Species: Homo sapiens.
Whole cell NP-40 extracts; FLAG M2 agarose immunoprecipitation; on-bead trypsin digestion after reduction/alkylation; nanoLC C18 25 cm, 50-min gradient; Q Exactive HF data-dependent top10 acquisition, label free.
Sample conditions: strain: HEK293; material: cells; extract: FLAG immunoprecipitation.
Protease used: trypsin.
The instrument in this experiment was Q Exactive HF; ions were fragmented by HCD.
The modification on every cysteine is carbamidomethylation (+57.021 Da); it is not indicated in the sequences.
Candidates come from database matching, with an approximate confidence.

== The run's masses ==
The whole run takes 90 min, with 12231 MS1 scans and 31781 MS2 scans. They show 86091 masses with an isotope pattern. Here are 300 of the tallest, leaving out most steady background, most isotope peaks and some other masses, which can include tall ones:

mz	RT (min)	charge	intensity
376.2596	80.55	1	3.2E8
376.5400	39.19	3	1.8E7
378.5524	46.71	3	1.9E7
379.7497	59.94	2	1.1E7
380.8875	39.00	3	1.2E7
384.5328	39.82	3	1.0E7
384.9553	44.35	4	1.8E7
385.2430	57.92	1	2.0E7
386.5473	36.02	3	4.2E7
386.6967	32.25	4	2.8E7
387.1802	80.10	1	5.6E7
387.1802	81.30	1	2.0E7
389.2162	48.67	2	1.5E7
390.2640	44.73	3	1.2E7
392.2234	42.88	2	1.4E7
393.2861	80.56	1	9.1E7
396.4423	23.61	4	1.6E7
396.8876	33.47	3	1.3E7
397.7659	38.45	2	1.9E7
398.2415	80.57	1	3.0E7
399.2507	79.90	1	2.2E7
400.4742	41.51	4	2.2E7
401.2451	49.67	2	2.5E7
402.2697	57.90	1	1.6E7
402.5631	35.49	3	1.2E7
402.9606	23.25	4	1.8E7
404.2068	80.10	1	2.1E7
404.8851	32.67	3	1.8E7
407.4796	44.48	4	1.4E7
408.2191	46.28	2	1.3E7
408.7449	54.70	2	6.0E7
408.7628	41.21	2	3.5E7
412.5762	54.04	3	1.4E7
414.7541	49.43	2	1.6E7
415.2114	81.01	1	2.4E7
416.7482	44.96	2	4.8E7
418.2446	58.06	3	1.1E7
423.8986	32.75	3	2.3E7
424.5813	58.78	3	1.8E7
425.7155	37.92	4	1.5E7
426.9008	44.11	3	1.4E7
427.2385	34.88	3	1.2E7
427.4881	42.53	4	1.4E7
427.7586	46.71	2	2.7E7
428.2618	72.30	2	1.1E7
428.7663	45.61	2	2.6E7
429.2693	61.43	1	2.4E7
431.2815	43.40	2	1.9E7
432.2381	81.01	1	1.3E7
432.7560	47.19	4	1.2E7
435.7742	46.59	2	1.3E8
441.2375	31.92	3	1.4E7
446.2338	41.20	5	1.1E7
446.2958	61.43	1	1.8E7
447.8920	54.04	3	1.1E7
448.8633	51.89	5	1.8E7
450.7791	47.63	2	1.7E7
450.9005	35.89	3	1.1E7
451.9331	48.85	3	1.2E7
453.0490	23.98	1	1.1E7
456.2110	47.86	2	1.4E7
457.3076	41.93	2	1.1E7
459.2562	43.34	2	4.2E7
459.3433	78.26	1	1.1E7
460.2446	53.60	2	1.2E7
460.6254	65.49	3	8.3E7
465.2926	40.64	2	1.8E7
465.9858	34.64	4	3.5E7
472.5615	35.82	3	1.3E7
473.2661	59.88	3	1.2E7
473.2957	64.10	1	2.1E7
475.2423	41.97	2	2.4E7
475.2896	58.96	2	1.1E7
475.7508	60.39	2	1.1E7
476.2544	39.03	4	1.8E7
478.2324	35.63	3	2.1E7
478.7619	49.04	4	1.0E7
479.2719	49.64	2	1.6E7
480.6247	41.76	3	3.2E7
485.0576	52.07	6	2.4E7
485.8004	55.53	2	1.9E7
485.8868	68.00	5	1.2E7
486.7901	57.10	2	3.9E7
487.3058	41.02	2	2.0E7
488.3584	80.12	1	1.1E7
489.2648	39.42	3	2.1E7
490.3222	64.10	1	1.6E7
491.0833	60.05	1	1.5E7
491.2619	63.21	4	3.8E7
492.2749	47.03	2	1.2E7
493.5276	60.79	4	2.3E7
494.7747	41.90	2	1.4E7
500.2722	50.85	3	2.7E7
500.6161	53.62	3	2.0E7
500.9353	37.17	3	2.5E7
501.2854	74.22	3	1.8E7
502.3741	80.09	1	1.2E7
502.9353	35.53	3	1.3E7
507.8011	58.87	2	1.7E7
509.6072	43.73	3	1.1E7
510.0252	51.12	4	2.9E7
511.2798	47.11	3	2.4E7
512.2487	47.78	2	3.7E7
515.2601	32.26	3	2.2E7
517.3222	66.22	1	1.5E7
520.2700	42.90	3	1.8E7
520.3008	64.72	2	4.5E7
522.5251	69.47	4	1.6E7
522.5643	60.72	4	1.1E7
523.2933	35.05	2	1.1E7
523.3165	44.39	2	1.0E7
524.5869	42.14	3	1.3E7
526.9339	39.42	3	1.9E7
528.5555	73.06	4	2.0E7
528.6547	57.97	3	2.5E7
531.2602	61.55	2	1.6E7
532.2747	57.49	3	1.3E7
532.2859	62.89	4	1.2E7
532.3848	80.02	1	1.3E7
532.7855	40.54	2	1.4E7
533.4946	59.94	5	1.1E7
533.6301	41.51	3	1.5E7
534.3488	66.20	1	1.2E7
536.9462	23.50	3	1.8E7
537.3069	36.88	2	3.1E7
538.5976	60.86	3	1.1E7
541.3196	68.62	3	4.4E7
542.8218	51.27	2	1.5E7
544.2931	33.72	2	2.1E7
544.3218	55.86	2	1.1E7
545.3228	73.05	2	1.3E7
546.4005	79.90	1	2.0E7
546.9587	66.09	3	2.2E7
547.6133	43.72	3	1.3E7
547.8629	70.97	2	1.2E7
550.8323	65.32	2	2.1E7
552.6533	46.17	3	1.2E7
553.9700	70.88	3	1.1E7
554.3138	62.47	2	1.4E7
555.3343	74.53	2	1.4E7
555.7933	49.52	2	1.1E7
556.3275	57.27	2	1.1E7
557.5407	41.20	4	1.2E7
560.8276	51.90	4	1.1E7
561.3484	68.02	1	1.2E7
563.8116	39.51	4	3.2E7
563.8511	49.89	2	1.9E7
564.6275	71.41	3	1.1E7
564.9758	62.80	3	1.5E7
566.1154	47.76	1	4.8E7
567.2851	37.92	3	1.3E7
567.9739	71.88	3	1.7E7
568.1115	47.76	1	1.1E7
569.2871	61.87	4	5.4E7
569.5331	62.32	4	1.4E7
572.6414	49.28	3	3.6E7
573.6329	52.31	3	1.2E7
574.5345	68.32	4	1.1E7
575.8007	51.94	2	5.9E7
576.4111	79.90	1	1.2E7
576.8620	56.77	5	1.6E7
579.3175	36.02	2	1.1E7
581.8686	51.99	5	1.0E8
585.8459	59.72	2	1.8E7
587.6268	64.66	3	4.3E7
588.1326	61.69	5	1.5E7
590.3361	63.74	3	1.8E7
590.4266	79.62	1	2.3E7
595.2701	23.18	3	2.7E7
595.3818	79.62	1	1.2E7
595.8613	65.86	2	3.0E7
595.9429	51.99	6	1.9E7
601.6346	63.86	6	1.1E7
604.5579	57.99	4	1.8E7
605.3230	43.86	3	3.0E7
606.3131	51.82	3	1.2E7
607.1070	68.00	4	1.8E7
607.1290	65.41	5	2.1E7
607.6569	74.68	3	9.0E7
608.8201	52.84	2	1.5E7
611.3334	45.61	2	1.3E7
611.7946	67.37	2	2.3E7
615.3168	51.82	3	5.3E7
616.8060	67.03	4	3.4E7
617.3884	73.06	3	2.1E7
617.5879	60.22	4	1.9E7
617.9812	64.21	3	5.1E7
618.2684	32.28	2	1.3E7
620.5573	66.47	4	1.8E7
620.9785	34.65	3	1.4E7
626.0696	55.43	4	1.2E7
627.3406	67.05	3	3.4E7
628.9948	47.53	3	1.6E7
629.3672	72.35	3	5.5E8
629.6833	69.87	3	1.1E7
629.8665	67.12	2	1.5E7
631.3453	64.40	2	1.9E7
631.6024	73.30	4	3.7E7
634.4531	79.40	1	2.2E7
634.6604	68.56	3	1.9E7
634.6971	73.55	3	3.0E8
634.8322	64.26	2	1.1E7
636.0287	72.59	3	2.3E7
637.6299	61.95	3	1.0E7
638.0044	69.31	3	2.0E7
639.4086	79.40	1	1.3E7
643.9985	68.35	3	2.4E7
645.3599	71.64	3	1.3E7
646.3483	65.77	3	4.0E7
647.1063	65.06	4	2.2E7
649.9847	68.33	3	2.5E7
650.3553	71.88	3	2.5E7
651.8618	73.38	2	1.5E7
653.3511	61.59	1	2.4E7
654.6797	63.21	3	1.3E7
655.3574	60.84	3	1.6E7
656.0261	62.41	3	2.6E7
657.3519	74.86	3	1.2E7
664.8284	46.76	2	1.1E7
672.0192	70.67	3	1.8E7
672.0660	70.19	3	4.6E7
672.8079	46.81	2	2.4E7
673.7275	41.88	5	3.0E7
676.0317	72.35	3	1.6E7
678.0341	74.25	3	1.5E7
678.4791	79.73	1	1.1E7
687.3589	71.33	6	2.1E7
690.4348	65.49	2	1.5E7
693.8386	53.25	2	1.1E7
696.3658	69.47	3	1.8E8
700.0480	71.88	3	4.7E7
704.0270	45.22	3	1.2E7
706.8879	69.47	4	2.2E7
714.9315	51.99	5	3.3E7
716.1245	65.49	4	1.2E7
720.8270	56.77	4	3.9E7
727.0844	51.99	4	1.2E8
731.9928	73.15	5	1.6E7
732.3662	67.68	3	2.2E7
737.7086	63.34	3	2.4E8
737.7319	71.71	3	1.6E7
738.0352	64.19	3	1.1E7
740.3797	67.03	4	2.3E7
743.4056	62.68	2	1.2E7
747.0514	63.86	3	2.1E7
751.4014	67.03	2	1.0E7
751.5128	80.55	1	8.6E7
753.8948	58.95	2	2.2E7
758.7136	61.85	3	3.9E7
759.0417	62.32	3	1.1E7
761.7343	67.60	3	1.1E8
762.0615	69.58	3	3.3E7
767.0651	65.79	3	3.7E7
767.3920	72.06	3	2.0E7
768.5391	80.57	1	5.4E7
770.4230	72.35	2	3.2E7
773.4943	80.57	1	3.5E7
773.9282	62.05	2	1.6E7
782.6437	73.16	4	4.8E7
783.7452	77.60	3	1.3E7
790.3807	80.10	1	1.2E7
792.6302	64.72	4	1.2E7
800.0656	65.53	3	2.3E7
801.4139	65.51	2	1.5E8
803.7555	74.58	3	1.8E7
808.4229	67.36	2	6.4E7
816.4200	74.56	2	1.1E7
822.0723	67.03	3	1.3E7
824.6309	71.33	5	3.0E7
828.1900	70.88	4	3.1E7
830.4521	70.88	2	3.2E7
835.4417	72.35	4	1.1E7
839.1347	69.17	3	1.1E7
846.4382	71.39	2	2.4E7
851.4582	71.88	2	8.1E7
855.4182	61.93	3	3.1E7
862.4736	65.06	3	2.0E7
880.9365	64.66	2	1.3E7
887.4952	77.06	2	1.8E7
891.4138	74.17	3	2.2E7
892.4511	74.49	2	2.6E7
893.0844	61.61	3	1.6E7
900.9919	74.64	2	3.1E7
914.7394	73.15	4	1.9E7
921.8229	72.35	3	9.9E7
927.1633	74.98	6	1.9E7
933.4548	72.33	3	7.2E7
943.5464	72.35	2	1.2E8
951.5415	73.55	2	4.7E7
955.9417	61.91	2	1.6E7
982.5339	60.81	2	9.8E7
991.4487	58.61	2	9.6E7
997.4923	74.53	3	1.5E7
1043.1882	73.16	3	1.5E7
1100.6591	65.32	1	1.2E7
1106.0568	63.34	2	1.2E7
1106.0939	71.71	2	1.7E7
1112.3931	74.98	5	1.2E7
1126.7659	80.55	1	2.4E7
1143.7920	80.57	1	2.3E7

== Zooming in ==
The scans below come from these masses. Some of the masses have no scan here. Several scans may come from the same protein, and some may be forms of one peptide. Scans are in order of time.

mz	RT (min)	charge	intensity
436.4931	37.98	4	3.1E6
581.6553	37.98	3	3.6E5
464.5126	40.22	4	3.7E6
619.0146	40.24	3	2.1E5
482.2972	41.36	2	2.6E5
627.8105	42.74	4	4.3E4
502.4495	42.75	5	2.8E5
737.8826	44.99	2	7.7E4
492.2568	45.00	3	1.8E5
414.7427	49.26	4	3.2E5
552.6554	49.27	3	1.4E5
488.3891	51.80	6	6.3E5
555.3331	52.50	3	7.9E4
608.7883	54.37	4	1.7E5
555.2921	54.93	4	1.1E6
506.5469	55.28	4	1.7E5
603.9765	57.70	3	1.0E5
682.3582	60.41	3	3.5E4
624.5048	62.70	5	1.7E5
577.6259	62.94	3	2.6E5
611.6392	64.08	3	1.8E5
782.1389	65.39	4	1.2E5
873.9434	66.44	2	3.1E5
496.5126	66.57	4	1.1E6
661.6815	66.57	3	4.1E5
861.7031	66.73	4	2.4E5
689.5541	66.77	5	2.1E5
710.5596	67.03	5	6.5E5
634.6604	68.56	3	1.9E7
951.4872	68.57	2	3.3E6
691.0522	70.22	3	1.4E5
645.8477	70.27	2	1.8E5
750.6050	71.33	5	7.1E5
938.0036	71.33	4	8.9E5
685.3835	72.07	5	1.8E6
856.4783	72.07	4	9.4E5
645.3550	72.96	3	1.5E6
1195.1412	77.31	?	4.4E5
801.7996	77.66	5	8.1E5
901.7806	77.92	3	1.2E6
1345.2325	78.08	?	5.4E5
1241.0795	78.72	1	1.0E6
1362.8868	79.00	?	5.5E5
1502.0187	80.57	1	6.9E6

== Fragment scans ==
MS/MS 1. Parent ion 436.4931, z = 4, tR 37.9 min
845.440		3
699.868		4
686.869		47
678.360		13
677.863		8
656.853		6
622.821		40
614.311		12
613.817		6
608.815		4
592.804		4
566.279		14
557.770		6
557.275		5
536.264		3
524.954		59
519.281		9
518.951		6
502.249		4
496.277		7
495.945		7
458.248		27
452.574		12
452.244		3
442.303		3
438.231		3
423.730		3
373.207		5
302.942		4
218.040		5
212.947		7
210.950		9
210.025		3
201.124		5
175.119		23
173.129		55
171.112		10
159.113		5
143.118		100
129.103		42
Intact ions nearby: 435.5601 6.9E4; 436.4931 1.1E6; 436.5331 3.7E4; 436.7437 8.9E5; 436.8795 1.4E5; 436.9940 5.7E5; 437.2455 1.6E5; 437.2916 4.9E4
Marked peaks:
mz,ion
175.12,y1 +R
373.21,y5++
502.25,y7++ +EE
566.28,y8++ +Q
622.82,y9++ +L
686.87,y10++ +K
458.25,y10+++
495.95,y11+++ +I
524.95,y12+++ +S
171.11,b2 +GI
557.28,y8-H2O++
557.77,y8-NH3++
613.82,y9-H2O++
614.31,y9-NH3++
677.86,y10-H2O++
678.36,y10-NH3++
143.12,a2
173.13,IS-CO internal
201.12,IS internal
442.30,ISIK internal
496.28,y11+++ M+1
Possible identities:
  GISIKLQEEERERR 99%
Source protein: Small ribosomal subunit protein eS17 (RPS17, P08708)

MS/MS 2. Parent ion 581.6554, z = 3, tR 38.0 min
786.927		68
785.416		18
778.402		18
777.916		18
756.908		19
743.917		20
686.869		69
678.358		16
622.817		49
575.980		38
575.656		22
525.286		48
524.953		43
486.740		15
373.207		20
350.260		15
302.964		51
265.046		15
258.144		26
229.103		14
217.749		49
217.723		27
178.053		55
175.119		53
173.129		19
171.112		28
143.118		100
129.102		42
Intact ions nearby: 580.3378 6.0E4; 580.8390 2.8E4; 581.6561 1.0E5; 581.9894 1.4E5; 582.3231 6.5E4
The same neutral mass as scan 1, in a different charge state and at about the same time. Recurring here: that scan's b2, y1, y5++, y9++, y10++ and y12+++.
Marked peaks:
mz,ion
175.12,y1 +R
373.21,y5++
622.82,y9++
686.87,y10++ +K
786.93,y12++ +SI
524.95,y12+++
171.11,b2 +GI
258.14,b3 +S
678.36,y10-NH3++
777.92,y12-H2O++
143.12,a2
575.66,p-H2O+++
575.98,p-NH3+++
525.29,y12+++ M+1
Possible identities:
  GISIKLQEEERERR 90%
Source protein: Small ribosomal subunit protein eS17 (RPS17, P08708)

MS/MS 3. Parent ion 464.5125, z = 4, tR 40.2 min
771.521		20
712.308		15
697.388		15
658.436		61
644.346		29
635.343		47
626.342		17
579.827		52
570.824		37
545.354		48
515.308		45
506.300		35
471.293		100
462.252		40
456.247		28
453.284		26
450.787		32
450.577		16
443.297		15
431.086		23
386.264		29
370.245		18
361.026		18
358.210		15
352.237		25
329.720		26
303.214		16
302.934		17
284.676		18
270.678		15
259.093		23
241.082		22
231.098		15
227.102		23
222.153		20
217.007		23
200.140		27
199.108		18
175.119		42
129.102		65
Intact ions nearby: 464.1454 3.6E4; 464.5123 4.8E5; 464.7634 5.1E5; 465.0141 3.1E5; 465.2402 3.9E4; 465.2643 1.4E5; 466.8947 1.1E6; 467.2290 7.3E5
Marked peaks:
mz,ion
175.12,y1 +R
303.21,y2 +K
545.35,y4 +NK
658.44,y5 +L
329.72,y5++
771.52,y6 +I
386.26,y6++
450.79,y7++ +E
515.31,y8++ +E
579.83,y9++ +E
644.35,y10++ +E
462.25,y11+++ +P
370.25,b4
471.29,b5 +T
284.68,b6++ +P
697.39,b7 +E
506.30,y8-H2O++
570.82,y9-H2O++
635.34,y10-H2O++
352.24,b4-H2O
453.28,b5-H2O
443.30,a5
199.11,TP internal
200.14,AK internal
227.10,PE internal
231.10,EE-CO internal
241.08,EE-H2O internal
259.09,EE internal
Possible identities:
  GAKLTPEEEEILNKKR 99%
Source protein: Small ribosomal subunit protein eS8 (RPS8, P62241)

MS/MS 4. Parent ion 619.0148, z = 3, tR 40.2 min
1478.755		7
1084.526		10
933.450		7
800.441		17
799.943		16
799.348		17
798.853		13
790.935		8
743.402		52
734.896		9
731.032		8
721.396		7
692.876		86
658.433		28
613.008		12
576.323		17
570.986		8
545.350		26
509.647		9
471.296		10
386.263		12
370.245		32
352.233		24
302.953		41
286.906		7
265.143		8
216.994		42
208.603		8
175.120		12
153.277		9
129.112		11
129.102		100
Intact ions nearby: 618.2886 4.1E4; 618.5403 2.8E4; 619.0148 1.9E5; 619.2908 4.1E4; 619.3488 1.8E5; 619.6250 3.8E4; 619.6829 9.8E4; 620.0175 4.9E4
Same neutral mass as scan 3, at another charge and at about the same time. Shared peaks include scan 3's b4, b5, y1, y4, y5 and y6++.
Marked peaks:
mz,ion
175.12,y1 +R
545.35,y4 +NKK
658.43,y5 +L
386.26,y6++ +I
692.88,y11++
743.40,y12++ +T
799.94,y13++ +L
370.25,b4
471.30,b5 +T
1084.53,b10
734.90,y12-NH3++
790.94,y13-H2O++
352.23,b4-H2O
613.01,p-H2O+++
129.11,immonium R
800.44,y13++ M+1
Possible identities:
  GAKLTPEEEEILNKKR 90%
Source protein: Small ribosomal subunit protein eS8 (RPS8, P62241)

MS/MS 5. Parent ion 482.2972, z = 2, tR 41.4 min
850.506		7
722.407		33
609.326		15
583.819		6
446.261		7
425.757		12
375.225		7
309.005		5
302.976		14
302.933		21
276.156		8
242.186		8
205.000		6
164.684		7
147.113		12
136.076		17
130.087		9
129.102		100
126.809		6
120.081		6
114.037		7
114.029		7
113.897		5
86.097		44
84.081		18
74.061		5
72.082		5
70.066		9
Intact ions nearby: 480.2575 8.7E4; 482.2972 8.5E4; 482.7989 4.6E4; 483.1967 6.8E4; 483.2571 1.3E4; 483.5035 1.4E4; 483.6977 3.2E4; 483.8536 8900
Marked peaks:
mz,ion
147.11,y1 +K
276.16,y2 +E
375.23,y3 +V
446.26,y4 +A
609.33,y5 +Y
722.41,y6 +L
850.51,y7 +K
425.76,y7++
242.19,b2 +IK
129.10,y1-H2O
130.09,y1-NH3
72.08,immonium V
84.08,immonium K-NH3
86.10,immonium L/I
136.08,immonium Y
Possible identities:
  IKLYAVEK 99%
Source protein: Protein arginine N-methyltransferase 5 (PRMT5, O14744)

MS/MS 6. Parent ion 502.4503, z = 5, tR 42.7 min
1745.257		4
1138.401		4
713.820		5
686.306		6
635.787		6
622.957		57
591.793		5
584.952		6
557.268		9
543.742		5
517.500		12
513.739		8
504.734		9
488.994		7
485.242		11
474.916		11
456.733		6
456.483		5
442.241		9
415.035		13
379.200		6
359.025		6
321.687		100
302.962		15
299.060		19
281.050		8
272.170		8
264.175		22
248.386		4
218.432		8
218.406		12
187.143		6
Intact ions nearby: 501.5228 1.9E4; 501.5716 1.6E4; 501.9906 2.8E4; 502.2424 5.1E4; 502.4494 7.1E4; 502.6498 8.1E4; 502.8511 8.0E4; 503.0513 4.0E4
Marked peaks:
mz,ion
272.17,y2 +PR
264.18,y4++ +RV
321.69,y5++ +D
379.20,y6++ +D
485.24,y8++ +PD
474.92,y12+++
442.24,b4
557.27,b5 +D
686.31,b6 +E
543.74,b9++ +DRE
635.79,b11++ +PS
622.96,b16+++
Possible identities:
  RLGDDEDREPSLRPDDDRVPR 99%
Source protein: Eukaryotic translation initiation factor 3 subunit A (EIF3A, Q14152)

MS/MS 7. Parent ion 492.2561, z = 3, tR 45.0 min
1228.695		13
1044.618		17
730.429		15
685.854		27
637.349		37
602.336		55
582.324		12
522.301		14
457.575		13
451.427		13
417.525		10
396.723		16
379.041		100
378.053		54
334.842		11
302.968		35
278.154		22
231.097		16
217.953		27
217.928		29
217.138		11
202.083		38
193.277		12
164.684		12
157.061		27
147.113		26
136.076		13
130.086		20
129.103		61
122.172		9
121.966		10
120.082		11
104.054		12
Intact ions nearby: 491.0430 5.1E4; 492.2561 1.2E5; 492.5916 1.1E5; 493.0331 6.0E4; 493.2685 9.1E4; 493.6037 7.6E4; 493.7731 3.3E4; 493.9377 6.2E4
Marked peaks:
mz,ion
147.11,y1 +K
278.15,y2 +M
602.34,y6
730.43,y7 +K
522.30,y10++ +EAL
637.35,y12++ +TE
202.08,b2 +SN
129.10,y1-H2O
130.09,y1-NH3
685.85,y13-NH3++
104.05,immonium M
Possible identities:
  SNTEEALKGGPLMK 90%
Source protein: A-kinase anchor protein 13 (AKAP13, Q12802)

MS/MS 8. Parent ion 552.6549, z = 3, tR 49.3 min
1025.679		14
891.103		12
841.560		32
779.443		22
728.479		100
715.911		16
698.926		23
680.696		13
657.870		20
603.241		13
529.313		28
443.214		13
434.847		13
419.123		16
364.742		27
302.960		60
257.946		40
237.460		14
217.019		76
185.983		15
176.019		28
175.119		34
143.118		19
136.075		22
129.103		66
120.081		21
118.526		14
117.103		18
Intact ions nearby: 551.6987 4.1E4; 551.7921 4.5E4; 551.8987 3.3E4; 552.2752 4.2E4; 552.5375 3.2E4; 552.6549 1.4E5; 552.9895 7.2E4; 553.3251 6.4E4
Marked peaks:
mz,ion
175.12,y1 +R
728.48,y6
364.74,y6++
841.56,y7 +I
1025.68,y9 +AI
698.93,y12++ +EEI
419.12,CEE internal
443.21,EEIA internal
Possible identities:
  VCEEIAIIPSKKLR 90%
Source protein: Small ribosomal subunit protein eS17 (RPS17, P08708)

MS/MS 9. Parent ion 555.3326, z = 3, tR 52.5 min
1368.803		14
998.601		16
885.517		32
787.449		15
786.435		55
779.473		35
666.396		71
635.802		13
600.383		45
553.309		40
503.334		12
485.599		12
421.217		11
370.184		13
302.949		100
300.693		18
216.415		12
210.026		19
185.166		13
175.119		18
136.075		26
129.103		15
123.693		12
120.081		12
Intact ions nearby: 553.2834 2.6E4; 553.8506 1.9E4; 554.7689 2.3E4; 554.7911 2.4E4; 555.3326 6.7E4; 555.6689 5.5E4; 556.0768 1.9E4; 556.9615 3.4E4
Marked peaks:
mz,ion
175.12,y1 +R
503.33,y4 +SIK
600.38,y5 +P
300.69,y5++
786.44,y7 +GE
885.52,y8 +V
998.60,y9 +L
553.31,b5
666.40,b6 +I
779.47,b7 +L
Possible identities:
  RGEPLILVGEPSIKR 99%
Source protein: Breast cancer type 2 susceptibility protein (BRCA2, P51587)

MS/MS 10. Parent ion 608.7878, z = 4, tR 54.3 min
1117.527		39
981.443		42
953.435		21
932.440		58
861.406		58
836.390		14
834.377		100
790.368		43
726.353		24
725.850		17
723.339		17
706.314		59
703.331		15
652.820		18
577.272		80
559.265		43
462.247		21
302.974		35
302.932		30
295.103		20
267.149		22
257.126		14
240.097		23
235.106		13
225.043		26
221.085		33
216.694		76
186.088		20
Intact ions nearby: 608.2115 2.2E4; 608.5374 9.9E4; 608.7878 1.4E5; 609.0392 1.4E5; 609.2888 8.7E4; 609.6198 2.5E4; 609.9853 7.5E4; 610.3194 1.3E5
Marked peaks:
mz,ion
703.33,y7
790.37,y8 +S
861.41,y9 +A
932.44,y10 +A
1117.53,y12 +GQ
559.27,y12++
725.85,y15++ +FSV
462.25,b4
577.27,b5 +D
706.31,b6 +E
834.38,b7 +Q
981.44,b8 +F
186.09,GQ internal
235.11,FS internal
257.13,GQA internal
726.35,y15++ M+1
Possible identities:
  RFSADEQFFSVGQAASSSAHSSK at M+1 90%
Source protein: Phosphorylase b kinase regulatory subunit alpha, liver isoform (PHKA2, P46019)

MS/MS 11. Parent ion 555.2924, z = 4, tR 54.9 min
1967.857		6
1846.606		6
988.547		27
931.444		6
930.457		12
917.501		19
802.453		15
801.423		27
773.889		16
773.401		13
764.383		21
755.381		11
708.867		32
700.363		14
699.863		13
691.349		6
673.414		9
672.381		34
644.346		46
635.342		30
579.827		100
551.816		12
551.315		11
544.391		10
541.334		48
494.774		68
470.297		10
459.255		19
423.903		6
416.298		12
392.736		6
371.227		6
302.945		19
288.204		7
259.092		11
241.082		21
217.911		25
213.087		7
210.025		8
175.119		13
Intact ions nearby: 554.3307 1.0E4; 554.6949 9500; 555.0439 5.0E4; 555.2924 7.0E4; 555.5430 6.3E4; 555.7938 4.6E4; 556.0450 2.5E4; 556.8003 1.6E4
Marked peaks:
mz,ion
175.12,y1 +R
917.50,y7
459.26,y7++
988.55,y8 +A
494.77,y8++
930.46,y16-H2O++
Possible identities:
  LNLETTLQESTAAR(+14.02)QIMER 35%
Source protein: Coiled-coil domain-containing protein 110 (CCDC110, Q8TBZ0), if the peptide is right

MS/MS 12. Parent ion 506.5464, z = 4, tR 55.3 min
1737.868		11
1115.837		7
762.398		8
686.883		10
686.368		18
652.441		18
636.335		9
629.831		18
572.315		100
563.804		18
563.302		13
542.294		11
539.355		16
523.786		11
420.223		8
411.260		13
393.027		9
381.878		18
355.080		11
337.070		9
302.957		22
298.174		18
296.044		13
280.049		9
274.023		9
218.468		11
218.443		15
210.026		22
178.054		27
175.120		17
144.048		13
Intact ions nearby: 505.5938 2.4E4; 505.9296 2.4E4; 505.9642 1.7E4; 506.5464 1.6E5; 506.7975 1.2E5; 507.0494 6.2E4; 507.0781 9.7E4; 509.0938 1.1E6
Marked peaks:
mz,ion
175.12,y1 +R
523.79,y8++
572.32,y9++ +P
381.88,y9+++
629.83,y10++ +D
420.22,y10+++
686.37,y11++ +L
539.36,b5
652.44,b6 +L
563.30,y9-H2O++
563.80,y9-NH3++
298.17,LPS internal
411.26,LPSL internal
Possible identities:
  KLPSLLLDPTEETVRRR 90%
Source protein: Transcription factor E2F6 (E2F6, O75461)

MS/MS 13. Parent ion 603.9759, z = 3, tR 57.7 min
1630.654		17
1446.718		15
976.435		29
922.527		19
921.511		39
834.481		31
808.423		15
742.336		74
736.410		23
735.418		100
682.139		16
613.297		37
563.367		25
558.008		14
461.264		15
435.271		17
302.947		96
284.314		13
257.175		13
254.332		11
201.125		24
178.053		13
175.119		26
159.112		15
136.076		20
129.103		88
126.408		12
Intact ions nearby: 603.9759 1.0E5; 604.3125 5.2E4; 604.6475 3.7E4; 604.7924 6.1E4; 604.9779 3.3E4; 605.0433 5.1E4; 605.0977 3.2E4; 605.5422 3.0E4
Marked peaks:
mz,ion
175.12,y1 +R
435.27,y3 +LF
563.37,y4 +K
735.42,y6 +GD
834.48,y7 +V
921.51,y8 +S
461.26,y8++
613.30,b5
742.34,b6 +E
976.44,b8 +FS
Possible identities:
  RTPEEEFSVGDKLFR 99%
Source protein: Ankyrin repeat domain-containing protein 11 (ANKRD11, Q6UB99)

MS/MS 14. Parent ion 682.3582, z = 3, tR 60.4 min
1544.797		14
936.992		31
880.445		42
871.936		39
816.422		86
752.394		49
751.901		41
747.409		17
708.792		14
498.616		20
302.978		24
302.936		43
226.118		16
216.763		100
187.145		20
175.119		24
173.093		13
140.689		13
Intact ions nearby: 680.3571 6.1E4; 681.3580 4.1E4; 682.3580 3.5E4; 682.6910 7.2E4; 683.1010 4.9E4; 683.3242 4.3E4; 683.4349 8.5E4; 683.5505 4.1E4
Marked peaks:
mz,ion
175.12,y1 +R
751.90,y12++
816.42,y13++ +E
880.45,y14++ +Q
936.99,y15++ +L
173.09,b2 +AT
871.94,y14-NH3++
Possible identities:
  ATLQESLQFHRPDFISR 90%
Source protein: Centrosome-associated protein ALMS1 (ALMS1, Q8TCU4)

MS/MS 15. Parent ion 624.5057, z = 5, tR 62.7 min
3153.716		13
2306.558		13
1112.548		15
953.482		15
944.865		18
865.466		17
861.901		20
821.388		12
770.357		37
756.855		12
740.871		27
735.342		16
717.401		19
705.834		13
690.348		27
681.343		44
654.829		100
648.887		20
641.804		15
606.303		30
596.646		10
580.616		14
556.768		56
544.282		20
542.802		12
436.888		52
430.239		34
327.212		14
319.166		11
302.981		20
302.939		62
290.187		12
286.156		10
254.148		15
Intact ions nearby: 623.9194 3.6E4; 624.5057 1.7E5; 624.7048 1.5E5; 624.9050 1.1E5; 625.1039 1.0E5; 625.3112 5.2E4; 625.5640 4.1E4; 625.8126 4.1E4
Marked peaks:
mz,ion
430.24,y4
544.28,y5 +N
681.34,y6 +H
865.47,y8 +AI
556.77,y10++ +CS
606.30,y11++ +V
654.83,y12++ +P
436.89,y12+++
690.35,y13++ +A
740.87,y14++ +T
641.80,b10++
770.36,b12++ +WA
580.62,b14+++ +VT
861.90,b14-NH3++
286.16,VW internal
Possible identities:
  CSNSKKVWYEWAVTAPVCSAIHNPTGR 90%
Source protein: Protein arginine N-methyltransferase 5 (PRMT5, O14744)

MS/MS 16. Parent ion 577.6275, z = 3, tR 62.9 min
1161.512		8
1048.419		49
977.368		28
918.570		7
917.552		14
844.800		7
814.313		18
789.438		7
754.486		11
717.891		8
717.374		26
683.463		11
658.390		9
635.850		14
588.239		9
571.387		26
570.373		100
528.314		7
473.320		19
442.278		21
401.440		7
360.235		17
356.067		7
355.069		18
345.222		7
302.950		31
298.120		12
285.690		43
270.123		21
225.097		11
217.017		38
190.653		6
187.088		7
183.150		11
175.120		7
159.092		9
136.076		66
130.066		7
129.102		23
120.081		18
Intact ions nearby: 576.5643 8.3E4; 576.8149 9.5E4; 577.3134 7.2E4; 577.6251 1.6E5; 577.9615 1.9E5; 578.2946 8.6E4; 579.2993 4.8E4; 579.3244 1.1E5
Marked peaks:
mz,ion
360.24,y3 +GRK
473.32,y4 +L
570.37,y5 +P
285.69,y5++
683.46,y6 +L
754.49,y7 +A
917.55,y8 +Y
635.85,y11++ +ESH
717.37,y12++ +Y
298.12,b2 +(-17.03)-QW
814.31,b6
977.37,b7 +Y
1048.42,b8 +A
1161.51,b9 +L
129.10,y1-H2O
270.12,a2
225.10,SH internal
136.08,immonium Y
159.09,immonium W
Possible identities:
  (-17.03)-QWYESHYALPLGRK 99%
Source protein: Small ribosomal subunit protein eS8 (RPS8, P62241)

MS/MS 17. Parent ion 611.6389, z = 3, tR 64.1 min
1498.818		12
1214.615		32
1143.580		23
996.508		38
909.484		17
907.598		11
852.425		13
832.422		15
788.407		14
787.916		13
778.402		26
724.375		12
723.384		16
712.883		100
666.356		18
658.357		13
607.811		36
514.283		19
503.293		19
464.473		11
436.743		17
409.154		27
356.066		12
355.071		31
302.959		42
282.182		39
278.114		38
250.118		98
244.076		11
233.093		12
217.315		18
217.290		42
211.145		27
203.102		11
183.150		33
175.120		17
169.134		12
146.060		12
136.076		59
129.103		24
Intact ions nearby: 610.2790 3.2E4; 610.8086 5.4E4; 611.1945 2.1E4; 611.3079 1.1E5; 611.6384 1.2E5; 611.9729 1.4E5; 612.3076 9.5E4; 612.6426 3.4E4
Marked peaks:
mz,ion
175.12,y1 +R
503.29,y5
666.36,y6 +Y
909.48,y8 +DK
996.51,y9 +S
1143.58,y10 +F
1214.62,y11 +A
607.81,y11++
712.88,y13++ +PL
778.40,y14++ +M
278.11,b2 +NY
409.15,b3 +M
250.12,a2
183.15,PL-CO internal
211.15,PL internal
282.18,PLA internal
136.08,immonium Y
Possible identities:
  NYMPLAFSDKYGLGTR 99%
Source protein: Dynactin subunit 4 (DCTN4, Q9UJW0)

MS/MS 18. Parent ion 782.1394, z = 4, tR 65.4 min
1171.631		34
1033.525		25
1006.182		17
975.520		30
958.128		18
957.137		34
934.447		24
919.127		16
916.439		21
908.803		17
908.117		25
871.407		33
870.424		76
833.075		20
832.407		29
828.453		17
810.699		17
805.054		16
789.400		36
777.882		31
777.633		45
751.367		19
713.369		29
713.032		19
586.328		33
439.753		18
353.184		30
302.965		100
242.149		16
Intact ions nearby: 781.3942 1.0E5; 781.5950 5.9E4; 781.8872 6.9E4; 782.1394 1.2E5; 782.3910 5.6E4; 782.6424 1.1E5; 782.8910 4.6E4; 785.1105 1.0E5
Marked peaks:
mz,ion
828.45,y7
975.52,y8 +F
1171.63,y10 +PV
586.33,y10++
919.13,y25+++
242.15,b2 +QI
870.42,y16-NH3++
353.18,b3-NH3
777.63,p-NH3++++
777.88,p-NH3++++ M+1
Possible identities:
  QIQVNISDFEGHSNPEGTPVFADRLPEK at M+1 55%
Source protein: Centrosome-associated protein ALMS1 (ALMS1, Q8TCU4), if the peptide is right

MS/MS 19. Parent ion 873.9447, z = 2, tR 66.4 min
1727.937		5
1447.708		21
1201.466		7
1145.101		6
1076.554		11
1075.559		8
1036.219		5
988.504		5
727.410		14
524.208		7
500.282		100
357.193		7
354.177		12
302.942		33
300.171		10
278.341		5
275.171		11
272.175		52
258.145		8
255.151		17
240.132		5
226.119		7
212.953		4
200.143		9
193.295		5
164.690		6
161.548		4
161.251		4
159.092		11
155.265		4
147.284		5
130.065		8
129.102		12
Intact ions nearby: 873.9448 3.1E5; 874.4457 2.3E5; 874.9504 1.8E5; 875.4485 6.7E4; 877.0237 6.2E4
Marked peaks:
mz,ion
275.17,y2 +QK
500.28,y4 +PQ
727.41,y7 +GAV
1075.56,y10 +SNF
1447.71,y14
300.17,b2 +WI
357.19,b3 +G
129.10,y1-H2O
258.15,y2-NH3
272.18,a2
226.12,PQ internal
354.18,PQQ internal
159.09,immonium W
1076.55,y10 M+1
Possible identities:
  WIGSDLSNFGAVPQQK 90%
Source protein: Transcription factor E2F6 (E2F6, O75461)

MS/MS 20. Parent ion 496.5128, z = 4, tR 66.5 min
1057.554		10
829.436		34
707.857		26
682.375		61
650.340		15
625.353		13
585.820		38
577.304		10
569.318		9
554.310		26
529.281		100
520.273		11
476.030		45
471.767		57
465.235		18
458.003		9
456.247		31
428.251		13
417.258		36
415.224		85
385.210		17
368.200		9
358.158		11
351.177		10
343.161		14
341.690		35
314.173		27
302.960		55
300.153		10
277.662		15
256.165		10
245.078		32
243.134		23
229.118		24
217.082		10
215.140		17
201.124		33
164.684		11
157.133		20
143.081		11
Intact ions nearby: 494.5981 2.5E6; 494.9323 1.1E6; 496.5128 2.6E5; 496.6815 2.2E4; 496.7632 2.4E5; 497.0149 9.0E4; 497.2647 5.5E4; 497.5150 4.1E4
Marked peaks:
mz,ion
417.26,y4
554.31,y5 +H
277.66,y5++
625.35,y6 +A
682.38,y7 +G
341.69,y7++
829.44,y8 +F
415.22,y8++
471.77,y9++ +L
1057.55,y10 +D
529.28,y10++
585.82,y11++ +L
650.34,y12++ +E
707.86,y13++ +D
143.08,b2 +AA
256.17,b3 +L
385.21,b4 +E
456.25,b5 +A
520.27,y10-H2O++
577.30,y11-NH3++
428.25,a5
201.12,ID-CO internal
215.14,LE-CO internal
217.08,DE-CO internal
229.12,ID internal
243.13,LE internal
245.08,DE internal
300.15,AID internal
314.17,ALE internal
358.16,IDE internal
Possible identities:
  AALEAIDELDLFGAHGGRK 99%
Source protein: Phosphorylase b kinase regulatory subunit alpha, liver isoform (PHKA2, P46019)

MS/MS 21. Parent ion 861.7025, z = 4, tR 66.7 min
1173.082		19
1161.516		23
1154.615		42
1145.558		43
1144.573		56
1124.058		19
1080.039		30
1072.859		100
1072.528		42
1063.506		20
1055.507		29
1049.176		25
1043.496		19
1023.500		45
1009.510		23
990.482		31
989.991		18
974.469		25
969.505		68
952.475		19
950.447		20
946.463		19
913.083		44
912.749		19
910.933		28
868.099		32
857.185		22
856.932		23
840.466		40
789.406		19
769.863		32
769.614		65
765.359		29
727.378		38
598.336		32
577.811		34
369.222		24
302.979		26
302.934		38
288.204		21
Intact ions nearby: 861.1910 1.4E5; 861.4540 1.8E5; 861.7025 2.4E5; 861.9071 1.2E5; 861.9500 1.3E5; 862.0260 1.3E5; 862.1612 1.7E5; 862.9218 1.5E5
Marked peaks:
mz,ion
288.20,y2 +LR
598.34,y4 +FY
727.38,y5 +E
840.47,y6 +L
969.51,y7 +E
1154.62,y9 +GK
577.81,y9++
1072.53,y28+++
1023.50,b19++
1080.04,b20++ +L
1144.57,b21++ +E
1173.08,b22++ +G
868.10,b24+++ +KE
952.48,y7-NH3
856.93,p-NH3++++
857.19,p-NH3++++ M+1
1072.86,y28+++ M+1
Possible identities:
  LLACIASRPGQCGRADGYVLEGKELEFYLR at M+2 90%
Source protein: Small ribosomal subunit protein eS8 (RPS8, P62241)

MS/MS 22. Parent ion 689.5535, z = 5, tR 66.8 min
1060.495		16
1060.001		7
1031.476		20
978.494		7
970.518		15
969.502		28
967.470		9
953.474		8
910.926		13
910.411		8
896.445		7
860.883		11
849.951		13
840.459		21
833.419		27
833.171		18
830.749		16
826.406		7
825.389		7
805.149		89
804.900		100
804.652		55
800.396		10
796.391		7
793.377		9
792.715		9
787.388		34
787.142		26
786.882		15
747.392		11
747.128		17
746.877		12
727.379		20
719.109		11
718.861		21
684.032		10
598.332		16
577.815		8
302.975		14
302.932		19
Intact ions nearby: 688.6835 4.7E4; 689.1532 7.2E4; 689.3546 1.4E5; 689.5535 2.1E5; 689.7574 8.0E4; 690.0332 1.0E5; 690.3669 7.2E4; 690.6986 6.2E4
Marked peaks:
mz,ion
598.33,y4
727.38,y5 +E
840.46,y6 +L
969.50,y7 +E
577.82,y9++ +GK
Possible identities:
  LLACIASRPGQCGRADGYVLEGKELEFYLR at M+2 55%
  LLACIASRPGQ(+0.98)CGRADGYVLEGKELEFYLR at M+1 5%
The 1 Da shift has two readings: isotope or deamidation.
Source protein: Small ribosomal subunit protein eS8 (RPS8, P62241), if the peptide is right

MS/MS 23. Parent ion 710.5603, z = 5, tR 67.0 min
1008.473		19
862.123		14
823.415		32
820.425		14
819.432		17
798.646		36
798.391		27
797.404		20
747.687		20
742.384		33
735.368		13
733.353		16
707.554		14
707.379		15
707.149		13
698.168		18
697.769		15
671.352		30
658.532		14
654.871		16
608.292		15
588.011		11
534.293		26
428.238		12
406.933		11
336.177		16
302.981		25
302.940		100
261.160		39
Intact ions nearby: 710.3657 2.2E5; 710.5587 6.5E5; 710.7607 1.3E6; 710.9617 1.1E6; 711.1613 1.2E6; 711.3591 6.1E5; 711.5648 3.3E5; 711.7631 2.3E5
Marked peaks:
mz,ion
534.29,y5
671.35,y6 +H
336.18,y6++
742.38,y7 +A
428.24,y8++ +I
608.29,y11++ +CAE
733.35,y13++ +SY
747.69,y19+++
658.53,y28^5
261.16,b2 +FL
654.87,b11++
707.15,p-NH3^5
Possible identities:
  FLVHNVKELEVLLM(+15.99)CNKSYCAEIAHNVSSK 90%
Source protein: Large ribosomal subunit protein eL32 (RPL32, P62910)

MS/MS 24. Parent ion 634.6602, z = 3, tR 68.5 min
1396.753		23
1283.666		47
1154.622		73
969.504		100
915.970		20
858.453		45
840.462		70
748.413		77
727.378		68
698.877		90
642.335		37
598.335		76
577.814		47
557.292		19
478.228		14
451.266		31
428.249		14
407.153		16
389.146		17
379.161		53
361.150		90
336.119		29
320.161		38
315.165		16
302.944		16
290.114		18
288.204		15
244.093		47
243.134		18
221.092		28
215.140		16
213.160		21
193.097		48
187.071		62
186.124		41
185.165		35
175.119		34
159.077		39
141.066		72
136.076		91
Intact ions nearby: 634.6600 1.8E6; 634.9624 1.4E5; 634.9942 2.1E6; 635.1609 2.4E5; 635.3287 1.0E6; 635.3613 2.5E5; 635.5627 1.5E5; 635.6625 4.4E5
Marked peaks:
mz,ion
175.12,y1 +R
288.20,y2 +L
451.27,y3 +Y
598.34,y4 +F
727.38,y5 +E
840.46,y6 +L
969.50,y7 +E
1154.62,y9 +GK
577.81,y9++
1283.67,y10 +E
642.34,y10++
1396.75,y11 +L
698.88,y11++
748.41,y12++ +V
858.45,y14++ +GY
915.97,y15++ +D
187.07,b2 +AD
244.09,b3 +G
407.15,b4 +Y
389.15,b4-H2O
159.08,a2
379.16,a4
185.17,VL-CO internal
186.12,GK internal
193.10,GY-CO internal
213.16,VL internal
215.14,LE-CO internal
221.09,GY internal
243.13,LE internal
315.17,EGK internal
320.16,GYV internal
336.12,DGY internal
428.25,LEGK internal
136.08,immonium Y
Possible identities:
  ADGYVLEGKELEFYLR 99%
Source protein: Small ribosomal subunit protein eS8 (RPS8, P62241)

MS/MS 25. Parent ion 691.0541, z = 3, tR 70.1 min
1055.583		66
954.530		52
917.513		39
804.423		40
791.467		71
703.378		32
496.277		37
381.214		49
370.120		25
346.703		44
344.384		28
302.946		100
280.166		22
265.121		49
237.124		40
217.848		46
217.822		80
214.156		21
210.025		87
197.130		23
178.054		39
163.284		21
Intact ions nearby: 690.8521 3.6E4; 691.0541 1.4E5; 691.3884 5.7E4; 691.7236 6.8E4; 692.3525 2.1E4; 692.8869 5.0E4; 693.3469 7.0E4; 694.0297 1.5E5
Marked peaks:
mz,ion
496.28,y4
346.70,y6++ +PV
791.47,y7 +V
954.53,y8 +Y
1055.58,y9 +T
703.38,b6
804.42,b7 +T
917.51,b8 +L
Possible identities:
  SPNKLYTLVTYVPVTTFK 90%
Source protein: Large ribosomal subunit protein eL31 (RPL31, P62899)

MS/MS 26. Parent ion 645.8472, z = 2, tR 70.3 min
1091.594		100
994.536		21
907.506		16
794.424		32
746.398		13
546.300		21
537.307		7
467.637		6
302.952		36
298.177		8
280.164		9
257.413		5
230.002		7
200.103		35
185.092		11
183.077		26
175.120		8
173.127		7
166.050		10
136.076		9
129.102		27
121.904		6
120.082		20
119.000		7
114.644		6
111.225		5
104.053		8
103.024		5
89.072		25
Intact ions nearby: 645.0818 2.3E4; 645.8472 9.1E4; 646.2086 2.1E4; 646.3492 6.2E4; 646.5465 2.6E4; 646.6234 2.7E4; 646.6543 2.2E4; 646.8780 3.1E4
Marked peaks:
mz,ion
175.12,y1 +R
794.42,y6
907.51,y7 +L
994.54,y8 +S
1091.59,y9 +P
546.30,y9++
200.10,b2 +AQ
183.08,b2-NH3
185.09,PS internal
280.16,PSL-H2O internal
298.18,PSL internal
104.05,immonium M
120.08,immonium F
Possible identities:
  AQPSLFVEMLR 99%
Source protein: Phosphorylase b kinase regulatory subunit alpha, liver isoform (PHKA2, P46019)

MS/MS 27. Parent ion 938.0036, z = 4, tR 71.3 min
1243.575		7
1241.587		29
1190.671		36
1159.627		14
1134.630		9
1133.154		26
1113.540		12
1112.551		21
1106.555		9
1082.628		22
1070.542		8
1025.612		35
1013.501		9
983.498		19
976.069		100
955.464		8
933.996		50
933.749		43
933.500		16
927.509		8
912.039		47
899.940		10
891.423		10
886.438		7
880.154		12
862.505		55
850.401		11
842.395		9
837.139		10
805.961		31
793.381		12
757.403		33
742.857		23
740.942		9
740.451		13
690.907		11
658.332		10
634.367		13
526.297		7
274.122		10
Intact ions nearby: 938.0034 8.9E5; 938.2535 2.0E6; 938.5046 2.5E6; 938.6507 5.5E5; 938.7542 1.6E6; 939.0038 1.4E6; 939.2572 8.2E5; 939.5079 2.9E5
Marked peaks:
mz,ion
634.37,y13++
690.91,y14++ +L
805.96,y16++ +MV
862.51,y17++ +L
912.04,y18++ +V
976.07,y19++ +Q
1025.61,y20++ +V
1133.15,y22++ +TN
1190.67,y23++ +D
274.12,b2 +CL
658.33,b5 +LDR
757.40,b6 +V
983.50,b8 +PE
1112.55,b9 +E
1241.59,b10 +E
742.86,b12++ +KD
793.38,b13++ +T
850.40,b14++ +N
899.94,b15++ +V
1013.50,b17++ +QV
891.42,b15-NH3++
933.50,p-H2O++++
933.75,p-NH3++++
934.00,p-NH3++++ M+1
Possible identities:
  CLLDRVPEEEKDTNVQVLMVLGAGRGPLVNASLR 99%
Source protein: Protein arginine N-methyltransferase 5 (PRMT5, O14744)

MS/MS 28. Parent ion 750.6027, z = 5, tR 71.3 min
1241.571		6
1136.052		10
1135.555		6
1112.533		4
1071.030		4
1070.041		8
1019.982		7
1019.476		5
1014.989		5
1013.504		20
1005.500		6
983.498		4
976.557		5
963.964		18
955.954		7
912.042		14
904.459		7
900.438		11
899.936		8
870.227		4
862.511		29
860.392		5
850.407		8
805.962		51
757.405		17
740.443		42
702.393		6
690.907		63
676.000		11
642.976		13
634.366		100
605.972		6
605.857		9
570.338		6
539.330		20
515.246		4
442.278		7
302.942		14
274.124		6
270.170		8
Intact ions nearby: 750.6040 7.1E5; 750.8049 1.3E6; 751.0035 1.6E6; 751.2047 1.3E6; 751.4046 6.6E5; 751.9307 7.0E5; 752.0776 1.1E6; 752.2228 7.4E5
Same neutral mass as scan 27, in a different charge state and at about the same time. Shared peaks include that scan's b14++, b15++, b17++, y13++, y14++, y16++, y17++ and y18++.
Marked peaks:
mz,ion
570.34,y11++
605.86,y12++ +A
634.37,y13++ +G
690.91,y14++ +L
740.44,y15++ +V
805.96,y16++ +M
862.51,y17++ +L
912.04,y18++ +V
274.12,b2 +CL
757.41,b6
983.50,b8 +PE
1112.53,b9 +E
1241.57,b10 +E
850.41,b14++
899.94,b15++ +V
963.96,b16++ +Q
642.98,b16+++
1013.50,b17++ +V
676.00,b17+++
1070.04,b18++ +L
1135.56,b19++ +M
900.44,b15++ M+1
1136.05,b19++ M+1
Possible identities:
  CLLDRVPEEEKDTNVQVLMVLGAGRGPLVNASLR 90%
Source protein: Protein arginine N-methyltransferase 5 (PRMT5, O14744)
Further peaks fit a co-eluting peptide: SGDAAIVDMVPGKPMCVESFSDYPPLGR (4+), giving y4 442.28, b6 515.25, y5 539.33, y6 702.39

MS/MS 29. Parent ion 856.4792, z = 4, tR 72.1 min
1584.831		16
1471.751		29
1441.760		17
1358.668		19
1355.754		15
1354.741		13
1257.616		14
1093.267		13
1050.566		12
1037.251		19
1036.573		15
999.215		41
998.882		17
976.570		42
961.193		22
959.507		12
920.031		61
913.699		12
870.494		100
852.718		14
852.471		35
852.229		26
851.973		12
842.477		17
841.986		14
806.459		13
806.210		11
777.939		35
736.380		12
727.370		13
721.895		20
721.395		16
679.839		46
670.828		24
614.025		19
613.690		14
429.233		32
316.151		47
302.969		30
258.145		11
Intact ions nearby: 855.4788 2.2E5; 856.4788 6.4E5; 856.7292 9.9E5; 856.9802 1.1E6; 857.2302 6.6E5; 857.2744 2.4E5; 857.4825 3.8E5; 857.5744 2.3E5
Marked peaks:
mz,ion
1354.74,y11
1441.76,y12 +S
721.40,y12++
777.94,y13++ +L
841.99,y14++ +K
870.49,y15++ +G
920.03,y16++ +V
613.69,y16+++
976.57,y17++ +I
961.19,y25+++
998.88,y26+++ +L
1036.57,y27+++ +L
316.15,b3 +SDL
429.23,b4 +L
842.48,b8
1257.62,b11 +DWN
1358.67,b12 +T
679.84,b12++
1471.75,b13 +L
736.38,b13++
1584.83,b14 +I
258.15,y2-H2O
670.83,b12-H2O++
727.37,b13-H2O++
851.97,p-H2O++++
852.23,p-NH3++++
614.03,y16+++ M+1
721.90,y12++ M+1
999.22,y26+++ M+1
1355.75,y11 M+1
Possible identities:
  SDLLLSGRDWNTLIVGKLSPWIRPDSKVEK 90%
Source protein: Protein arginine N-methyltransferase 5 (PRMT5, O14744)

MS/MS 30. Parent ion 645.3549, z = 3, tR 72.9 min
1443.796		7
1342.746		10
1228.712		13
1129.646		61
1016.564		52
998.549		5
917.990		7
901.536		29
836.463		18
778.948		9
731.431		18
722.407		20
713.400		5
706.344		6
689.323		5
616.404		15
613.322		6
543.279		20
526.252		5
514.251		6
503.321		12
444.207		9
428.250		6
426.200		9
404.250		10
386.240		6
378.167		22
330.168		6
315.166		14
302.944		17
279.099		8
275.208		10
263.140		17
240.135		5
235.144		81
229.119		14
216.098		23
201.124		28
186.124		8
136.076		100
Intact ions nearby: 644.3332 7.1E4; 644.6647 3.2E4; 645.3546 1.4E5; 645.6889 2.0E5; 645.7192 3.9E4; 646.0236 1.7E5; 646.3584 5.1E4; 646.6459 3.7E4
Marked peaks:
mz,ion
275.21,y2 +KK
404.25,y3 +E
503.32,y4 +V
616.40,y5 +L
731.43,y6 +D
901.54,y8 +GI
1016.56,y9 +D
1129.65,y10 +L
1228.71,y11 +V
1342.75,y12 +N
1443.80,y13 +T
722.41,y13++
778.95,y14++ +I
836.46,y15++ +D
917.99,y16++ +Y
263.14,b2 +VY
378.17,b3 +D
706.34,b6 +ITN
386.24,y3-H2O
998.55,y9-H2O
713.40,y13-H2O++
689.32,b6-NH3
235.14,a2
201.12,DI-CO internal
216.10,TN internal
229.12,DI internal
279.10,YD internal
315.17,TNV internal
330.17,DIT internal
428.25,ITNV internal
444.21,DITN internal
136.08,immonium Y
Possible identities:
  VYDITNVLDGIDLVEKK 99%
Source protein: Transcription factor E2F6 (E2F6, O75461)

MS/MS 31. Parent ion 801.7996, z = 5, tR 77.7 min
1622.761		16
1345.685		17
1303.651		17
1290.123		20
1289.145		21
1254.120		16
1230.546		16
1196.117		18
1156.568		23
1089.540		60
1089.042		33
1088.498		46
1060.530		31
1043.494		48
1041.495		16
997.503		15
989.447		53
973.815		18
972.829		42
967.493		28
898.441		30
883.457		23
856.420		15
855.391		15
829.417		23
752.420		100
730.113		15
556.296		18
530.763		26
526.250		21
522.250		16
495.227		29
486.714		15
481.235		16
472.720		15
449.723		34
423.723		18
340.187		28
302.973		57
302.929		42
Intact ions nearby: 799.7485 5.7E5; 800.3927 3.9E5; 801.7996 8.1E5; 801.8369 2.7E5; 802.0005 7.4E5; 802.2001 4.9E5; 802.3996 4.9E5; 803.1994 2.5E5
Marked peaks:
mz,ion
556.30,y4
752.42,y6 +PV
883.46,y7 +M
1043.49,y8 +C
522.25,y8++
1156.57,y9 +L
1303.65,y10 +F
1622.76,y13 +GFD
1060.53,y18++
1089.04,y19++ +G
1196.12,y21++ +TL
1289.15,y23++ +AD
1345.69,y24++ +I
972.83,y26+++ +PE
829.42,b8
989.45,b9 +C
495.23,b9++
486.71,b9-NH3++
340.19,PEI internal
526.25,PEIAD internal
1089.54,y19++ M+1
Possible identities:
  VSSGRDLNCVPEIADTLGAVAKQGFDFLCMPVFHPR at M+1 90%
Source protein: Protein arginine N-methyltransferase 5 (PRMT5, O14744)

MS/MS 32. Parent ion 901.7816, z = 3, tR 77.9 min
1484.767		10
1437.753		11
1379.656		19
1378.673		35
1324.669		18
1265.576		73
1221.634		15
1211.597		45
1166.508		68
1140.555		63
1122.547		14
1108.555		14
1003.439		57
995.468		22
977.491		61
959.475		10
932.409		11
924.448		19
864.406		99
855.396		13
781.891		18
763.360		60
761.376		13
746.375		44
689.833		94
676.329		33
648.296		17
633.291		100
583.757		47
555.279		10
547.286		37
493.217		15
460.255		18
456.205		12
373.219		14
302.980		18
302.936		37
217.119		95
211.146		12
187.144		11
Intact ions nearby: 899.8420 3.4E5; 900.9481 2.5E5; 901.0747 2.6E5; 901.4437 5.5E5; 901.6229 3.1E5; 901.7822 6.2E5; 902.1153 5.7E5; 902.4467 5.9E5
Marked peaks: no assignments
Possible identities: unassigned

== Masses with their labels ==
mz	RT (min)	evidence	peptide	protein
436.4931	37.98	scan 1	GISIKLQEEERERR	RPS17
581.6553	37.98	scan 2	GISIKLQEEERERR	RPS17
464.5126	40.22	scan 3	GAKLTPEEEEILNKKR	RPS8
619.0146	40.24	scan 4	GAKLTPEEEEILNKKR	RPS8
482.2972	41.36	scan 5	IKLYAVEK	PRMT5
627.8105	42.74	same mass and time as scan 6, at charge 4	RLGDDEDREPSLRPDDDRVPR	EIF3A
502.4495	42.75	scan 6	RLGDDEDREPSLRPDDDRVPR	EIF3A
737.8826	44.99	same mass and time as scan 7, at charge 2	SNTEEALKGGPLMK	AKAP13
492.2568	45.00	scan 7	SNTEEALKGGPLMK	AKAP13
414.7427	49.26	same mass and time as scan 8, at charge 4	VCEEIAIIPSKKLR	RPS17
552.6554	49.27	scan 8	VCEEIAIIPSKKLR	RPS17
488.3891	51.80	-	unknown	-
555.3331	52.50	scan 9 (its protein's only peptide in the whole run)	RGEPLILVGEPSIKR	BRCA2 (rests on one peptide)
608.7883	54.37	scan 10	RFSADEQFFSVGQAASSSAHSSK at M+1	PHKA2
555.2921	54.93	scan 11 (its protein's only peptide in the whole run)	LNLETTLQESTAAR(+14.02)QIMER (only a guess)	CCDC110, if the peptide is right (rests on one peptide)
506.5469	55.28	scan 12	KLPSLLLDPTEETVRRR	E2F6
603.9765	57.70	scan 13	RTPEEEFSVGDKLFR	ANKRD11
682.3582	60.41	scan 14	ATLQESLQFHRPDFISR	ALMS1
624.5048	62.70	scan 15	CSNSKKVWYEWAVTAPVCSAIHNPTGR	PRMT5
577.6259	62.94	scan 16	(-17.03)-QWYESHYALPLGRK	RPS8
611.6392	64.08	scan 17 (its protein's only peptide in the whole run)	NYMPLAFSDKYGLGTR	DCTN4 (rests on one peptide)
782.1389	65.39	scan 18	QIQVNISDFEGHSNPEGTPVFADRLPEK at M+1 (uncertain)	ALMS1, if the peptide is right
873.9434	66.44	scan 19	WIGSDLSNFGAVPQQK	E2F6
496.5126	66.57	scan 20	AALEAIDELDLFGAHGGRK	PHKA2
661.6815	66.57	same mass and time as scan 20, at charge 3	AALEAIDELDLFGAHGGRK	PHKA2
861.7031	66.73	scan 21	LLACIASRPGQCGRADGYVLEGKELEFYLR at M+2	RPS8
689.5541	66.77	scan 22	LLACIASRPGQCGRADGYVLEGKELEFYLR at M+2 (uncertain)	RPS8, if the peptide is right
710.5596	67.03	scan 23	FLVHNVKELEVLLM(+15.99)CNKSYCAEIAHNVSSK	RPL32
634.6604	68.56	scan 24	ADGYVLEGKELEFYLR	RPS8
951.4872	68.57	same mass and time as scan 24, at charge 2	ADGYVLEGKELEFYLR	RPS8
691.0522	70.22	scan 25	SPNKLYTLVTYVPVTTFK	RPL31
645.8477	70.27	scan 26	AQPSLFVEMLR	PHKA2
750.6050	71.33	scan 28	CLLDRVPEEEKDTNVQVLMVLGAGRGPLVNASLR	PRMT5
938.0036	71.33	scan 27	CLLDRVPEEEKDTNVQVLMVLGAGRGPLVNASLR	PRMT5
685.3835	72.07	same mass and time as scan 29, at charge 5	SDLLLSGRDWNTLIVGKLSPWIRPDSKVEK	PRMT5
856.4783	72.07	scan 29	SDLLLSGRDWNTLIVGKLSPWIRPDSKVEK	PRMT5
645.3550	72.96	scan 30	VYDITNVLDGIDLVEKK	E2F6
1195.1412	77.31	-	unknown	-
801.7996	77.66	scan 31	VSSGRDLNCVPEIADTLGAVAKQGFDFLCMPVFHPR at M+1	PRMT5
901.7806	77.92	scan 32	unknown	-
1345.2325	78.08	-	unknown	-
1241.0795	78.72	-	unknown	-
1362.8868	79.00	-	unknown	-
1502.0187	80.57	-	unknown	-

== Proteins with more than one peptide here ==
- Scans 1, 2 and 8: 2 peptides of Small ribosomal subunit protein eS17 (RPS17, P08708). These scans cover residues 34-47 and 68-81 of its 135 residues.
- Scans 3, 4, 16, 21 and 24: 4 peptides of Small ribosomal subunit protein eS8 (RPS8, P62241). These scans cover residues 111-124, 126-141 and 171-200 of its 208 residues. Scan 22 may belong here too.
- Scans 5, 15, 27, 28, 29 and 31: 5 peptides of Protein arginine N-methyltransferase 5 (PRMT5, O14744). These scans cover residues 14-49, 69-98, 344-377, 386-393 and 605-631 of its 637 residues.
- Scans 10, 20 and 26: 3 peptides of Phosphorylase b kinase regulatory subunit alpha, liver isoform (PHKA2, P46019). These scans cover residues 207-225, 904-914 and 1013-1035 of its 1235 residues.
- Scans 12, 19 and 30: 3 peptides of Transcription factor E2F6 (E2F6, O75461). These scans cover residues 9-25, 103-119 and 126-141 of its 281 residues.